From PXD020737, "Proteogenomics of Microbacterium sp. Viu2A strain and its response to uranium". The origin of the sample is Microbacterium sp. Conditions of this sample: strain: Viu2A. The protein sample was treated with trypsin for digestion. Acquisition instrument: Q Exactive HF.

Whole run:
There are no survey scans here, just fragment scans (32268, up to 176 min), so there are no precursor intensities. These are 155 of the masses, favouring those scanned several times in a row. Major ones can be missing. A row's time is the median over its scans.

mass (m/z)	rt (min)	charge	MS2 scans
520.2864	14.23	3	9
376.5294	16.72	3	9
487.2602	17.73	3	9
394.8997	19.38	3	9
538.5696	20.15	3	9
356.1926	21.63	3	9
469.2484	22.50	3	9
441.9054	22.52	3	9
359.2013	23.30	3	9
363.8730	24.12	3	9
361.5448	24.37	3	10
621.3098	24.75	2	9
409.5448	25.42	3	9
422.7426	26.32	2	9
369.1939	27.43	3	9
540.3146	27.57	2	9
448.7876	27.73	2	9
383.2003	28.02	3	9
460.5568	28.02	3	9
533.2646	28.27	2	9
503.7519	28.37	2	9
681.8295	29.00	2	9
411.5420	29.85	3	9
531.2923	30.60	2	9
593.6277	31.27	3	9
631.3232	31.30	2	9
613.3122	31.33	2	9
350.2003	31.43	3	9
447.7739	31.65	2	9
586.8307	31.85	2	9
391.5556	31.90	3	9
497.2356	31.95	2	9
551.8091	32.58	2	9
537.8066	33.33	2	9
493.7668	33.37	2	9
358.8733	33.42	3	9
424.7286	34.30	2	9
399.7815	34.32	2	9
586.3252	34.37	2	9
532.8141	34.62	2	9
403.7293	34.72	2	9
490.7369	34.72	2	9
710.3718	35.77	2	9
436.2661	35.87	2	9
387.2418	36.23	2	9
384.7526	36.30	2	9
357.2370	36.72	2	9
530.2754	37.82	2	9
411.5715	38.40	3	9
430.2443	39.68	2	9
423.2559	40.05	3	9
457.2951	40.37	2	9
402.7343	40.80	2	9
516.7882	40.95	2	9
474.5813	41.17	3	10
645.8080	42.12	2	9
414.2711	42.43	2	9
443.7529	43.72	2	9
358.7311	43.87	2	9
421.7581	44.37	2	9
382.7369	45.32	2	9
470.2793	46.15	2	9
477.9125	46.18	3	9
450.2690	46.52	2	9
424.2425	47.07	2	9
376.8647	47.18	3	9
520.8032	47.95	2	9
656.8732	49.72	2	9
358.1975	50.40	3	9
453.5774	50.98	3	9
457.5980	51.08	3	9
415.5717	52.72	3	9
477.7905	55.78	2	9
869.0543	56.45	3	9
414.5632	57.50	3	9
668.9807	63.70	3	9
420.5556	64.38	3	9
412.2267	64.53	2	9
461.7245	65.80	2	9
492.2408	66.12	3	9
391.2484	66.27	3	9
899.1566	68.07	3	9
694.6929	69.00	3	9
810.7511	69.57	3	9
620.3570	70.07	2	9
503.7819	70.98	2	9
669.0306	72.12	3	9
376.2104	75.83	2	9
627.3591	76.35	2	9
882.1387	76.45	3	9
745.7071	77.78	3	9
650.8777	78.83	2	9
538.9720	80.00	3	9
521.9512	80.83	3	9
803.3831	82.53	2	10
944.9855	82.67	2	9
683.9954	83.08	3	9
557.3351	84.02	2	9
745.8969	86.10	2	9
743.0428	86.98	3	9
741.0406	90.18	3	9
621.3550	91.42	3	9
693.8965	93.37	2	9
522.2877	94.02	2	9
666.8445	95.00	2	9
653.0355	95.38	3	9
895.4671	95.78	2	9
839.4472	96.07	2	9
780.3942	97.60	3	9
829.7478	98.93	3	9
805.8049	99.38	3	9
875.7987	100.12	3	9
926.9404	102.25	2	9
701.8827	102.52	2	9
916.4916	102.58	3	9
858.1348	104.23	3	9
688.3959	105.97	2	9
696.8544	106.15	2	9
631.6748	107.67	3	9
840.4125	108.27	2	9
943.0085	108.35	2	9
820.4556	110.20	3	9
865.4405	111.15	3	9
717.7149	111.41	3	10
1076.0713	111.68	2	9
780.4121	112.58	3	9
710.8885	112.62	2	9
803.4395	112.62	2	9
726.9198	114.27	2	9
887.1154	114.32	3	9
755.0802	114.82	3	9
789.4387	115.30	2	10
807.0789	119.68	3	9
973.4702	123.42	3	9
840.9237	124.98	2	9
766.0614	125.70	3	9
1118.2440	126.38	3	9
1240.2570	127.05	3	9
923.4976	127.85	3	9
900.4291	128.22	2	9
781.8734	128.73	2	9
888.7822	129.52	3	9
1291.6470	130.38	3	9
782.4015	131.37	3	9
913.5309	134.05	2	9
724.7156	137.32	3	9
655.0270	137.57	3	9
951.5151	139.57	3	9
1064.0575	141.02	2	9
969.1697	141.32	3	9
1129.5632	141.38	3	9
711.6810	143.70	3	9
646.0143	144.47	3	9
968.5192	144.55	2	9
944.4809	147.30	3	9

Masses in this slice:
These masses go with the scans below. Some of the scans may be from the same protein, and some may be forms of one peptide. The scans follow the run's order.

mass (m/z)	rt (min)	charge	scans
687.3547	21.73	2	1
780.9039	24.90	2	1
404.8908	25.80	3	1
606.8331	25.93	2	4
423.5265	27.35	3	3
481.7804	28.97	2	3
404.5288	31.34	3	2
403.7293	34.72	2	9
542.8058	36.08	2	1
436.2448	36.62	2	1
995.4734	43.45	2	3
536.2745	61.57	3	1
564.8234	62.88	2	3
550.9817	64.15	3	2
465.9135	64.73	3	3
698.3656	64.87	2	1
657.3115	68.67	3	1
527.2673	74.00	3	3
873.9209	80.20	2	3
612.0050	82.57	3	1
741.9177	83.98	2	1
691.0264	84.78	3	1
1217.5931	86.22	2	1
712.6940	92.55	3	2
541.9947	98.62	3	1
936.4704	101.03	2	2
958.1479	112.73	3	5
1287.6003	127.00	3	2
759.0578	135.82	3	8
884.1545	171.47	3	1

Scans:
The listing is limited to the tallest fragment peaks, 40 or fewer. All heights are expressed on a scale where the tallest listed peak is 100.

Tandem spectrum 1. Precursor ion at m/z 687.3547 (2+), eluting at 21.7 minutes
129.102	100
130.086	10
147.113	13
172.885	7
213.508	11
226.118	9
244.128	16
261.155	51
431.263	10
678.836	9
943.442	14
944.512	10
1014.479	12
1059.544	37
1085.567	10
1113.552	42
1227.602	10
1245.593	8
Assigned peaks: 147.113 = y1, 261.155 = y2, 431.263 = y4, 944.512 = y8, 1059.544 = y9, 943.442 = b8, 1014.479 = b9, 1113.552 = b10, 1227.602 = b11, 129.102 = y1-H2O, 130.086 = y1-NH3, 244.128 = y2-NH3, 678.836 = prec-NH3 2+
Matches: {"GEKDELRDAVNK": "99%"}

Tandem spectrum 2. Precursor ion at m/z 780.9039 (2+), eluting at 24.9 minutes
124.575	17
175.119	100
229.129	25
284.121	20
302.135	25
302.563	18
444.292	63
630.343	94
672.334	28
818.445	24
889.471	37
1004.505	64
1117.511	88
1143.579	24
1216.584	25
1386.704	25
Assigned peaks: 175.119 = y1, 444.292 = y4, 818.445 = y8, 889.471 = y9, 1004.505 = y10, 630.343 = y12 2+, 302.135 = b3, 672.334 = b6, 1117.511 = b11, 1216.584 = b12, 1386.704 = b14, 229.129 = y2-NH3, 1143.579 = y11-NH3, 284.121 = b3-H2O
Matches: {"ATEVRDASTGEVVAR": "99%"}

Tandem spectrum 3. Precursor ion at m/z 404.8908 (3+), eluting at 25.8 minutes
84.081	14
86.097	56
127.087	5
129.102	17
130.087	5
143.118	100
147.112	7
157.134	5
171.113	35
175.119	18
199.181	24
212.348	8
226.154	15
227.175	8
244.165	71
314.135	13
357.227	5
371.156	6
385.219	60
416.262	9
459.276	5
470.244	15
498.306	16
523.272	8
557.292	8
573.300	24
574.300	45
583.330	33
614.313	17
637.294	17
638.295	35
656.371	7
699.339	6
Assigned peaks: 147.112 = y1, 244.165 = y2, 557.292 = y5, 614.313 = y6, 385.219 = b3, 498.306 = b4, 656.371 = b6, 129.102 = y1-H2O, 130.087 = y1-NH3, 226.154 = y2-H2O, 470.244 = y9-H2O 2+, 357.227 = a3, 314.135 = internal PTD, 371.156 = internal GPTD, 84.081 = imm K-NH3, 86.097 = imm L/I
Matches: {"RVEITGPTDPK": "99%"}

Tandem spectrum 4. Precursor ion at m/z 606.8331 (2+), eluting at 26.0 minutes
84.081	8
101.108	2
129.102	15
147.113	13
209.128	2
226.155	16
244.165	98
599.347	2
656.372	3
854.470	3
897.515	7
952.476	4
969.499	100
Same neutral mass as scan 3, in a different charge state and at about the same time. Shared peaks include that scan's b6, y1 and y2.
Assigned peaks: 147.113 = y1, 244.165 = y2, 599.347 = b5, 656.372 = b6, 854.470 = b8, 969.499 = b9, 129.102 = y1-H2O, 226.155 = y2-H2O, 952.476 = b9-NH3, 84.081 = imm K-NH3, 101.108 = imm K
Matches: {"RVEITGPTDPK": "99%"}

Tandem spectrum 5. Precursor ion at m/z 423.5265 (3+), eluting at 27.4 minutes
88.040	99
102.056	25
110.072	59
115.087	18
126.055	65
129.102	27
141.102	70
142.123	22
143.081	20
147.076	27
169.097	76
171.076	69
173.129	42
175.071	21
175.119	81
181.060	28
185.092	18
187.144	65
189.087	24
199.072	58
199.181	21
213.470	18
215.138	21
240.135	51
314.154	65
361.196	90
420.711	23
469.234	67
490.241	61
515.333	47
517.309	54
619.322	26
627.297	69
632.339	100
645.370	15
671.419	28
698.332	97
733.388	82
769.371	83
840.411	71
Assigned peaks: 175.119 = y1, 361.196 = y2, 490.241 = y3, 627.297 = y4, 314.154 = y4 2+, 698.332 = y5, 769.371 = y6, 840.411 = y7, 420.711 = y7 2+, 469.234 = y8 2+, 199.072 = b2-H2O, 102.056 = a1, 189.087 = a2, 115.087 = internal AA-CO, 141.102 = internal PA-CO, 143.081 = internal AA, 169.097 = internal PA, 240.135 = internal PAA, 88.040 = imm D, 110.072 = imm H
Matches: {"ESDPAAAHEWR": "99%"}

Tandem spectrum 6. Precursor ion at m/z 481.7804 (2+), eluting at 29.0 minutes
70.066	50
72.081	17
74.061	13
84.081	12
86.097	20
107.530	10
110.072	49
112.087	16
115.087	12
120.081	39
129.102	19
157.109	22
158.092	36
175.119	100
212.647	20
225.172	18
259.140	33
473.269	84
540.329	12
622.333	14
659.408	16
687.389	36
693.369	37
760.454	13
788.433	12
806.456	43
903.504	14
Assigned peaks: 175.119 = y1, 622.333 = y6, 693.369 = y7, 806.456 = y8, 540.329 = b6, 687.389 = b7, 788.433 = b8, 157.109 = y1-H2O, 158.092 = y1-NH3, 259.140 = y2-NH3, 473.269 = prec-NH3 2+, 74.061 = imm T, 86.097 = imm L/I, 112.087 = imm R-NH3, 120.081 = imm F
Matches: {"RLAAAGFTR": "99%"}

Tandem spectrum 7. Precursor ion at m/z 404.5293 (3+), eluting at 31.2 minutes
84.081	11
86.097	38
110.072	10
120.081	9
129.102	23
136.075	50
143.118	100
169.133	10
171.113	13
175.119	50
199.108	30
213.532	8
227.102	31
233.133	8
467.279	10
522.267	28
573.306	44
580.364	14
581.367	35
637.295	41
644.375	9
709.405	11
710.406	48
Assigned peaks: -
Matches: no confident match

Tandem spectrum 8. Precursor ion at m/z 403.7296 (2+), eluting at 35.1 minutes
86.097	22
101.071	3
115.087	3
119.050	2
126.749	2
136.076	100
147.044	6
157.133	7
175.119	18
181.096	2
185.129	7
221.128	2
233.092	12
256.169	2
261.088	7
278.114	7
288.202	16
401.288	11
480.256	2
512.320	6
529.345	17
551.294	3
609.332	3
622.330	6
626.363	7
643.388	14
Assigned peaks: 175.119 = y1, 480.256 = y4, 551.294 = y5, 622.330 = y6, 185.129 = b2, 157.133 = a2, 86.097 = imm L/I
Matches: {"LAAAGFTR": "99%"}

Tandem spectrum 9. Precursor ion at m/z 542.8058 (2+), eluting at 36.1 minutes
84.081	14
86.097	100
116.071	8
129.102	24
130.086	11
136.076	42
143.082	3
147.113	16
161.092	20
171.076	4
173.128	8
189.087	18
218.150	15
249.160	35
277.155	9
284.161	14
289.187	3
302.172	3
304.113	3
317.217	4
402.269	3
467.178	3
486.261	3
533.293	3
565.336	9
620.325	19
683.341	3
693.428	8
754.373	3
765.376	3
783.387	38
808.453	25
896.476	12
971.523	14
Assigned peaks: 147.113 = y1, 218.150 = y2, 289.187 = y3, 402.269 = y4, 565.336 = y5, 693.428 = y6, 808.453 = y7, 971.523 = y8, 486.261 = y8 2+, 277.155 = b2, 683.341 = b5, 129.102 = y1-H2O, 130.086 = y1-NH3, 249.160 = a2, 143.082 = internal AA, 84.081 = imm K-NH3, 86.097 = imm L/I, 136.076 = imm Y
Matches: {"IYDKYLAAK": "99%"}
Probably mixed in: TSIYSTDVAK, 2+, precursor 542.78. Ions: 189.087 = b2, 302.172 = b3, 317.217 = y3, 533.293 = y5, 620.325 = y6, 783.387 = y7, 896.476 = y8

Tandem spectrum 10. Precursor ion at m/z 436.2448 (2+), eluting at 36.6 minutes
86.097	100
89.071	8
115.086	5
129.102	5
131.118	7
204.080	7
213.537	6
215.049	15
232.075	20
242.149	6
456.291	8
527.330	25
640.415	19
Assigned peaks: 456.291 = y4, 527.330 = y5, 640.415 = y6, 232.075 = b2, 204.080 = a2, 86.097 = imm L/I
Matches: {"AC(+57.02)IAAPIR": "90%"}

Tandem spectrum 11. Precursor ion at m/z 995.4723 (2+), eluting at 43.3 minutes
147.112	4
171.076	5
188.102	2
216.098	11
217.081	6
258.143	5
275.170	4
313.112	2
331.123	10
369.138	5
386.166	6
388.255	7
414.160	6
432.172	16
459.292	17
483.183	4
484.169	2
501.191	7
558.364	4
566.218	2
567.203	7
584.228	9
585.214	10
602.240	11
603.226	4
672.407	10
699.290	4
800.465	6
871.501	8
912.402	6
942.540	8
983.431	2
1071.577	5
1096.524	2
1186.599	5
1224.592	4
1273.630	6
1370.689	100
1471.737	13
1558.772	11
Assigned peaks: 147.112 = y1, 275.170 = y2, 388.255 = y3, 459.292 = y4, 558.364 = y5, 672.407 = y6, 800.465 = y7, 871.501 = y8, 942.540 = y9, 1071.577 = y10, 1186.599 = y11, 1273.630 = y12, 1370.689 = y13, 1471.737 = y14, 1558.772 = y15, 217.081 = b2, 331.123 = b3, 432.172 = b4, 258.143 = y2-NH3, 313.112 = b3-H2O, 414.160 = b4-H2O, 501.191 = b5-H2O, 602.240 = b6-H2O, 603.226 = b6-NH3, 699.290 = b7-H2O, 188.102 = internal NT-CO, 216.098 = internal NT
Matches: {"TDNTSTPSDEAAQNVALQK": "99%"}

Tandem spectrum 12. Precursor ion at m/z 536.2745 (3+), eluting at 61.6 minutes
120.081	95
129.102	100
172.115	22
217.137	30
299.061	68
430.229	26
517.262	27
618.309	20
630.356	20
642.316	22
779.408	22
Assigned peaks: 430.229 = y4, 517.262 = y5, 618.309 = y6, 642.316 = b6, 129.102 = y1-H2O, 120.081 = imm F
Matches: {"DAIRGELSFTSPEGK": "90%"}

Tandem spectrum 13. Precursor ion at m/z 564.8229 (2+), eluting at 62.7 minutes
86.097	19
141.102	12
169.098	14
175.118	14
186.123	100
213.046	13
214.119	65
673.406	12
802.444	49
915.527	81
Assigned peaks: 175.118 = y1, 673.406 = y6, 802.444 = y7, 915.527 = y8, 214.119 = b2, 186.123 = a2, 86.097 = imm L/I
Matches: {"NVIEGQLSLR": "90%"}

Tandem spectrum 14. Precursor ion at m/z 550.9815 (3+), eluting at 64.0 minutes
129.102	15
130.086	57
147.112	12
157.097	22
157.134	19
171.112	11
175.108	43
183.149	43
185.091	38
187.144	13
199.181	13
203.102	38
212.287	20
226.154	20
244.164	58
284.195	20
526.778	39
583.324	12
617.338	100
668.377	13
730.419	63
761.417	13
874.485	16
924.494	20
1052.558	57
Assigned peaks: 617.338 = y6, 730.419 = y7, 924.494 = y9, 1052.558 = y11, 526.778 = y11 2+, 583.324 = y12 2+, 668.377 = y14 2+, 203.102 = b2, 185.091 = b2-H2O, 175.108 = a2, 171.112 = internal LG, 284.195 = internal LGI
Matches: {"TTLGIIGAGHIGSQVAR": "90%"}

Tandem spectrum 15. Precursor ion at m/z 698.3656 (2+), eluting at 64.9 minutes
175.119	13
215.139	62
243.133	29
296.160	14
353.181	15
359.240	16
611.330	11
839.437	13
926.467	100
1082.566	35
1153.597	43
Assigned peaks: 175.119 = y1, 359.240 = y3, 611.330 = y5, 839.437 = y7, 926.467 = y8, 1082.566 = y10, 1153.597 = y11, 243.133 = b2, 296.160 = b3-H2O, 353.181 = b4-H2O, 215.139 = a2
Matches: {"ELAGVSDLHDLAR": "99%"}

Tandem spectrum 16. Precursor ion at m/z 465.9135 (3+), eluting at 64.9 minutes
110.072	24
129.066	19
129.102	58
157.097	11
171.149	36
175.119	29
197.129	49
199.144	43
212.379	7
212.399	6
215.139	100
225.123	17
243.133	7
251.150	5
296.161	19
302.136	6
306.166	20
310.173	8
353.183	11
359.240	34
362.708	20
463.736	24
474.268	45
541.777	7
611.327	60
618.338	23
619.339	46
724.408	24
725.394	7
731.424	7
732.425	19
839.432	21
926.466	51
The same neutral mass as scan 15, in a different charge state and at about the same time. Shared peaks include that scan's b2, y1, y3, y5, y7 and y8.
Assigned peaks: 175.119 = y1, 359.240 = y3, 474.268 = y4, 611.327 = y5, 306.166 = y5 2+, 724.408 = y6, 362.708 = y6 2+, 839.432 = y7, 926.466 = y8, 463.736 = y8 2+, 541.777 = y10 2+, 243.133 = b2, 225.123 = b2-H2O, 296.161 = b3-H2O, 353.183 = b4-H2O, 215.139 = a2, 129.066 = internal AG, 129.102 = internal GV-CO, 157.097 = internal GV, 251.150 = internal LH, 302.136 = internal VSD, 110.072 = imm H
Matches: {"ELAGVSDLHDLAR": "99%"}

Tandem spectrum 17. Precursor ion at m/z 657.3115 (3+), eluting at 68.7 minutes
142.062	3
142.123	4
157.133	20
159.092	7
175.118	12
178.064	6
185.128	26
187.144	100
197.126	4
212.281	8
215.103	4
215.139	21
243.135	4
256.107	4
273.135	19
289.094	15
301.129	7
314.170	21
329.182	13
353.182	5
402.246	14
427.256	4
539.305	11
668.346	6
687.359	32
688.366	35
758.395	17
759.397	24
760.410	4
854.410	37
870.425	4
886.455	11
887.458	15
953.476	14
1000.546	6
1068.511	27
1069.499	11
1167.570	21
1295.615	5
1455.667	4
Assigned peaks: 175.118 = y1, 402.246 = y4, 539.305 = y5, 668.346 = y6, 854.410 = y8, 953.476 = y9, 1068.511 = y10, 1167.570 = y11, 1295.615 = y12, 1455.667 = y13, 215.139 = b2, 329.182 = b3, 197.126 = b2-H2O, 187.144 = a2, 215.103 = internal VD, 273.135 = internal NW-CO, 289.094 = internal C(+57.02)Q, 301.129 = internal NW, 159.092 = imm W
Matches: {"TINWC(+57.02)QVDVGEEHGGIR": "99%"}
Probably mixed in: ALELQAPGVMQR, 2+, precursor 656.86. Ions: 185.128 = b2, 314.170 = b3, 427.256 = b4, 687.359 = y6, 758.395 = y7, 886.455 = y8

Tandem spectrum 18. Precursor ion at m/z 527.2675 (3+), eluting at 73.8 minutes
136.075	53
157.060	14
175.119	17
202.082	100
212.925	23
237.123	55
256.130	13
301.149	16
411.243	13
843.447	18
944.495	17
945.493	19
Assigned peaks: 175.119 = y1, 411.243 = y3, 843.447 = y7, 944.495 = y8, 202.082 = b2, 301.149 = b3, 136.075 = imm Y, 945.493 = y8 isotope
Matches: {"SNVATYTGLFDHVR": "90%"}

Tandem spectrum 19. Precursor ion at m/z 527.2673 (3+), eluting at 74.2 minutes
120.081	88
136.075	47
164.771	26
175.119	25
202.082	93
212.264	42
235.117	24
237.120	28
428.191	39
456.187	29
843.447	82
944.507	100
Same precursor as scan 18 and at about the same time. The peaks in common include scan 18's b2, y1, y7 and y8.
Assigned peaks: 175.119 = y1, 843.447 = y7, 944.507 = y8, 202.082 = b2, 120.081 = imm F, 136.075 = imm Y
Matches: {"SNVATYTGLFDHVR": "90%"}

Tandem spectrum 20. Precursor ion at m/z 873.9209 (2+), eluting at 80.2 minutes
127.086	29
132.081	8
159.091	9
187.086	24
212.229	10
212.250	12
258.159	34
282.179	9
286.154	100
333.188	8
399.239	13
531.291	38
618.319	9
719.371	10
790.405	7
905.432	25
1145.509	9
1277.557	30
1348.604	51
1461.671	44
Assigned peaks: 333.188 = y2, 531.291 = y4, 618.319 = y5, 719.371 = y6, 790.405 = y7, 905.432 = y8, 1277.557 = y11, 1348.604 = y12, 1461.671 = y13, 286.154 = b2, 399.239 = b3, 1145.509 = y10-NH3, 258.159 = a2, 159.091 = imm W
Matches: {"VWLADQEDATSPTWK": "99%"}

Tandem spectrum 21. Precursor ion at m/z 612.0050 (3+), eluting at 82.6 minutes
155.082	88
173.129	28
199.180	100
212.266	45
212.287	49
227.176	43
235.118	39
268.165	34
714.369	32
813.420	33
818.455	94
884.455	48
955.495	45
Assigned peaks: 818.455 = y8, 227.176 = b2, 199.180 = a2
Matches: {"IILVNDPHNPTGAIFGR": "60%", "none of these": "40%"}

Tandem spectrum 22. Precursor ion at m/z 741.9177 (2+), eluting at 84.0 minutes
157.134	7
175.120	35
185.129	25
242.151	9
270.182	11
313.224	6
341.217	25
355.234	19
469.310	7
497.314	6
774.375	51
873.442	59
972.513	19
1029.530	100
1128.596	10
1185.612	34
Assigned peaks: 175.120 = y1, 774.375 = y7, 873.442 = y8, 972.513 = y9, 1029.530 = y10, 1128.596 = y11, 1185.612 = y12, 185.129 = b2, 355.234 = b4, 157.134 = a2, 242.151 = internal AIG, 270.182 = internal IGV, 341.217 = internal AIGV
Matches: {"LAIGVGVVGANIEDR": "99%"}

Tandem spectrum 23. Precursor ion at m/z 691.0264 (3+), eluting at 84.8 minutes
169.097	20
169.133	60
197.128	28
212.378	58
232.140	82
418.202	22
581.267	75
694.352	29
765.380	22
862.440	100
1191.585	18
Assigned peaks: 232.140 = y2, 418.202 = y4, 581.267 = y5, 694.352 = y6, 765.380 = y7, 862.440 = y8, 1191.585 = y11, 169.097 = internal AP, 169.133 = internal PV-CO, 197.128 = internal PV
Matches: {"GAPVFTAHVSIEPALYADGR": "90%"}

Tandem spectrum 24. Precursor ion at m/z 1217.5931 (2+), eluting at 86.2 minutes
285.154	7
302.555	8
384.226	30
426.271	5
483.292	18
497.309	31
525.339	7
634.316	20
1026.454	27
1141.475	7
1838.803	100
Assigned peaks: 634.316 = y6, 1026.454 = y10, 1141.475 = y11, 1838.803 = y18, 426.271 = b5, 497.309 = b6
Matches: {"IAAAVAVPVSADLDDGYGDAGETTR": "90%"}

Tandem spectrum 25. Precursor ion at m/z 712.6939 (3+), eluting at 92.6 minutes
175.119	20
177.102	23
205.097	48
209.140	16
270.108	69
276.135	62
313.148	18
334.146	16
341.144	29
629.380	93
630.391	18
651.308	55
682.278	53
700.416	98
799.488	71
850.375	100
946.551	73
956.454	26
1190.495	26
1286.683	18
Assigned peaks: 175.119 = y1, 629.380 = y5, 700.416 = y6, 799.488 = y7, 946.551 = y8, 1286.683 = y12, 205.097 = b4 2+, 682.278 = b7, 850.375 = b9, 1190.495 = b13, 334.146 = b3-H2O, 209.140 = a2, 270.108 = internal PDG, 276.135 = internal GAF, 341.144 = internal APDG
Matches: {"HVDGSEGPAPDGAFVAPMLLR": "90%"}

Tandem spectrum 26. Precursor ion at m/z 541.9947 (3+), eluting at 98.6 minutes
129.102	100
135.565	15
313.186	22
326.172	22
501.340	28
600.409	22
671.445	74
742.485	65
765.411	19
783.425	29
Assigned peaks: 501.340 = y5, 600.409 = y6, 671.445 = y7, 742.485 = y8, 783.425 = b7, 129.102 = y1-H2O, 765.411 = b7-H2O, 313.186 = internal AAVA, 326.172 = internal PLD
Matches: {"LKPLDESVAAVAAIVK": "90%"}

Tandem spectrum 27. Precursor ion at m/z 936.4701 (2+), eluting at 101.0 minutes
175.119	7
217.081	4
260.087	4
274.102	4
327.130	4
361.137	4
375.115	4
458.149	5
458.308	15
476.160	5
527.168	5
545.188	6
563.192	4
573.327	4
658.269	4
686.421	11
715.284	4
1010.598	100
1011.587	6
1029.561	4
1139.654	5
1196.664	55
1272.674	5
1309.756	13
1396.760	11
Assigned peaks: 175.119 = y1, 458.308 = y4, 573.327 = y5, 686.421 = y6, 1010.598 = y9, 1139.654 = y10, 1196.664 = y11, 1309.756 = y12, 1396.760 = y13, 260.087 = b3, 375.115 = b4, 476.160 = b5, 563.192 = b6, 458.149 = b5-H2O, 545.188 = b6-H2O, 658.269 = b7-H2O, 715.284 = b8-H2O, 217.081 = internal DT, 274.102 = internal GDT, 361.137 = internal SGDT
Matches: {"DSGDTSLGEPQVLDAVIR": "99%"}

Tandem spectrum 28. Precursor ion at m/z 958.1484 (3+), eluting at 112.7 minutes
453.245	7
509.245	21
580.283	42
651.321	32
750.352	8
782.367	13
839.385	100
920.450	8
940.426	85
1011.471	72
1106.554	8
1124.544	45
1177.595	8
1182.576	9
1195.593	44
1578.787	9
Assigned peaks: 509.245 = y4, 580.283 = y5, 651.321 = y6, 782.367 = y7, 839.385 = y8, 940.426 = y9, 1011.471 = y10, 1124.544 = y11, 1195.593 = y12, 1182.576 = b13, 1578.787 = b17, 1106.554 = y11-H2O, 1177.595 = y12-H2O, 453.245 = b6-H2O
Matches: {"GGGSLVTSVATHDPEVAVALATGMAAYNGR": "90%"}

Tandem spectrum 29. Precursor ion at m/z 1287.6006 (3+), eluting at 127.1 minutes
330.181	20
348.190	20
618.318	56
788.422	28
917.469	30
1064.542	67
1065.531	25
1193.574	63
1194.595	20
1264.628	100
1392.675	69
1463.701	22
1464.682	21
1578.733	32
Assigned peaks: 618.318 = y6, 788.422 = y8, 917.469 = y9, 1064.542 = y10, 1193.574 = y11, 1264.628 = y12, 1392.675 = y14, 1463.701 = y15, 1578.733 = y16, 348.190 = b3, 330.181 = b3-H2O
Matches: {"FVTYEDPDGYVHSAPIDINFDAGAAEFEAVEATAAR isolated at M+2": "85%", "none of these": "15%"}

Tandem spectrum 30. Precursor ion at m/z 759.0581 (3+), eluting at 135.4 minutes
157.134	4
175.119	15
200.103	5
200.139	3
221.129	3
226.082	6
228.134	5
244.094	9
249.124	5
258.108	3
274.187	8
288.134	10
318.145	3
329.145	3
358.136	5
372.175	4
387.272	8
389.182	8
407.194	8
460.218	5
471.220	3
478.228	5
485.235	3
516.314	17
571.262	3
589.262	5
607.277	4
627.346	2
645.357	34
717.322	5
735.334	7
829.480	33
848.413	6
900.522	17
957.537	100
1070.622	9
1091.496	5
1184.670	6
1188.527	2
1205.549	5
Assigned peaks: 175.119 = y1, 274.187 = y2, 387.272 = y3, 516.314 = y4, 645.357 = y5, 829.480 = y7, 900.522 = y8, 957.537 = y9, 1070.622 = y10, 1184.670 = y11, 407.194 = b4, 478.228 = b5, 607.277 = b6, 735.334 = b7, 848.413 = b8, 1091.496 = b10, 1205.549 = b11, 627.346 = y5-H2O, 288.134 = b3-H2O, 389.182 = b4-H2O, 460.218 = b5-H2O, 589.262 = b6-H2O, 717.322 = b7-H2O, 1188.527 = b11-NH3, 200.103 = internal GAA, 200.139 = internal LN-CO, 221.129 = internal FT-CO, 226.082 = internal NE-H2O, 228.134 = internal LN, 244.094 = internal NE, 249.124 = internal FT, 258.108 = internal EQ, 329.145 = internal AEQ, 358.136 = internal NEN, 372.175 = internal LEE, 471.220 = internal LNEN, 485.235 = internal EQLN
Matches: {"ASFTAEQLNENIGAALEEIVR": "99%"}

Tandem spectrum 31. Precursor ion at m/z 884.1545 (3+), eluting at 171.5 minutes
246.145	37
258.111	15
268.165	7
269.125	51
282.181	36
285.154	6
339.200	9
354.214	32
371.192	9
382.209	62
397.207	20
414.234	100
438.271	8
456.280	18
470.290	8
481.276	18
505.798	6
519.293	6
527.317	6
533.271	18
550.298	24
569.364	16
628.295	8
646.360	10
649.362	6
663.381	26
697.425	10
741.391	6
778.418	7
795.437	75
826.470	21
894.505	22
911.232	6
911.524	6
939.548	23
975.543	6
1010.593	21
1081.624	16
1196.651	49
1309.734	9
Assigned peaks: 246.145 = y2, 414.234 = y4, 527.317 = y5, 795.437 = y8, 894.505 = y9, 456.280 = b5, 569.364 = b6, 697.425 = b7, 826.470 = b8, 939.548 = b9, 1010.593 = b10, 1081.624 = b11, 1196.651 = b12, 1309.734 = b13, 397.207 = y4-NH3, 778.418 = y8-NH3, 438.271 = b5-H2O, 258.111 = internal QE, 269.125 = internal PGN, 282.181 = internal LPA, 285.154 = internal GNL, 371.192 = internal LQE, 382.209 = internal PGNL, 550.298 = internal PGNLPA
Matches: {"VALTALQELAADLYAGGVVPGNLPALN": "99%"}

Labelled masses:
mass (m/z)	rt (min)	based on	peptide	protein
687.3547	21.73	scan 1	GEKDELRDAVNK	Basic amino acid ABC transporter substrate-binding protein (A0AAD3X2S9)
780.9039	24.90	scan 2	ATEVRDASTGEVVAR	a variant or close relative of Putative phenylacetic acid degradation protein PaaN (A0A4Y4B432)
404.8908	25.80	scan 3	RVEITGPTDPK	aceB
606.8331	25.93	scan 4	RVEITGPTDPK	aceB
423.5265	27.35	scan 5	ESDPAAAHEWR	N-acetyltransferase domain-containing protein (A0A4Y4BBH0)
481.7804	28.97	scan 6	RLAAAGFTR	M18 family aminopeptidase (A0AAJ5VA27)
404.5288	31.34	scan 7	unlabelled	-
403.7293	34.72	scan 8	LAAAGFTR	M18 family aminopeptidase (A0AAJ5VA27)
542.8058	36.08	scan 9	IYDKYLAAK	Basic amino acid ABC transporter substrate-binding protein (A0AAD3X2S9)
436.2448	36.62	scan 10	AC(+57.02)IAAPIR	IclR family transcriptional regulator (A0AAD3X1U8)
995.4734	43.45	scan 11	TDNTSTPSDEAAQNVALQK	Universal stress protein (A0ACD4B7J3)
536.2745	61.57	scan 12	DAIRGELSFTSPEGK	aceB
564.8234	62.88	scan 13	NVIEGQLSLR	aceB
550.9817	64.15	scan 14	TTLGIIGAGHIGSQVAR	NADP oxidoreductase (A0AAD3X0W4)
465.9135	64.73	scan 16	ELAGVSDLHDLAR	M18 family aminopeptidase (A0AAJ5VA27)
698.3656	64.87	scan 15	ELAGVSDLHDLAR	M18 family aminopeptidase (A0AAJ5VA27)
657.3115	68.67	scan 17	TINWC(+57.02)QVDVGEEHGGIR	pheT
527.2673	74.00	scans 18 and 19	SNVATYTGLFDHVR	uvrA2
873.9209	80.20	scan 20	VWLADQEDATSPTWK	aceB
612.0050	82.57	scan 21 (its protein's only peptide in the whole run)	IILVNDPHNPTGAIFGR (uncertain)	Aminotransferase (A0A4Y4B7R7), if the peptide is right (rests on one peptide)
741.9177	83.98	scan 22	LAIGVGVVGANIEDR	Isocitrate lyase/phosphoenolpyruvate mutase family protein (A0AAJ5SH37)
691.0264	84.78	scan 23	GAPVFTAHVSIEPALYADGR	Cation transporter (A0A4Y4B8R7)
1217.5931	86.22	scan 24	IAAAVAVPVSADLDDGYGDAGETTR	Isocitrate lyase/phosphoenolpyruvate mutase family protein (A0AAJ5SH37)
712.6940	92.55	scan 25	HVDGSEGPAPDGAFVAPMLLR	Putative phenylacetic acid degradation protein PaaN (A0A4Y4B432)
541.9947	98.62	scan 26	LKPLDESVAAVAAIVK	Isocitrate lyase/phosphoenolpyruvate mutase family protein (A0AAJ5SH37)
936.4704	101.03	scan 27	DSGDTSLGEPQVLDAVIR	Putative carbon starvation protein (A0A4Y4BA33)
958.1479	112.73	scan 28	GGGSLVTSVATHDPEVAVALATGMAAYNGR	Putative phenylacetic acid degradation protein PaaN (A0A4Y4B432)
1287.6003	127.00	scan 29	FVTYEDPDGYVHSAPIDINFDAGAAEFEAVEATAAR isolated at M+2	Universal stress protein (A0ACD4B7J3)
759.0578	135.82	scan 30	ASFTAEQLNENIGAALEEIVR	rplA
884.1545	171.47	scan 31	VALTALQELAADLYAGGVVPGNLPALN	Isocitrate lyase/phosphoenolpyruvate mutase family protein (A0AAJ5SH37)

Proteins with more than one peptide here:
- Scans 1 and 9: 2 peptides of Basic amino acid ABC transporter substrate-binding protein (F6W70_13265, A0AAD3X2S9, Microbacterium maritypicum). These scans cover residues 239-250 and 264-272 of its 272 residues.
- Scans 2, 25 and 28: 3 peptides of Putative phenylacetic acid degradation protein PaaN (MLI01_12710, A0A4Y4B432, Microbacterium maritypicum) or of its close relatives.
- Scans 3, 4, 12, 13 and 20: 4 peptides of Malate synthase A (aceB, A0ACD4B455, Microbacterium maritypicum). These scans cover residues 103-113 and 125-164 of its 551 residues.
- Scans 6, 8, 15 and 16: 3 peptides of M18 family aminopeptidase (PWF71_14280, A0AAJ5VA27, Microbacterium maritypicum). These scans cover residues 34-42 and 407-419 of its 427 residues.
- Scans 11 and 29: 2 peptides of Universal stress protein (NMQ05_02110, A0ACD4B7J3, Microbacterium maritypicum). These scans cover residues 2-20 and 59-94 of its 181 residues.
- Scans 22, 24, 26 and 31: 4 peptides of Isocitrate lyase/phosphoenolpyruvate mutase family protein (PWF71_09870, A0AAJ5SH37, Microbacterium maritypicum). These scans cover residues 73-128 and 230-256 of its 256 residues.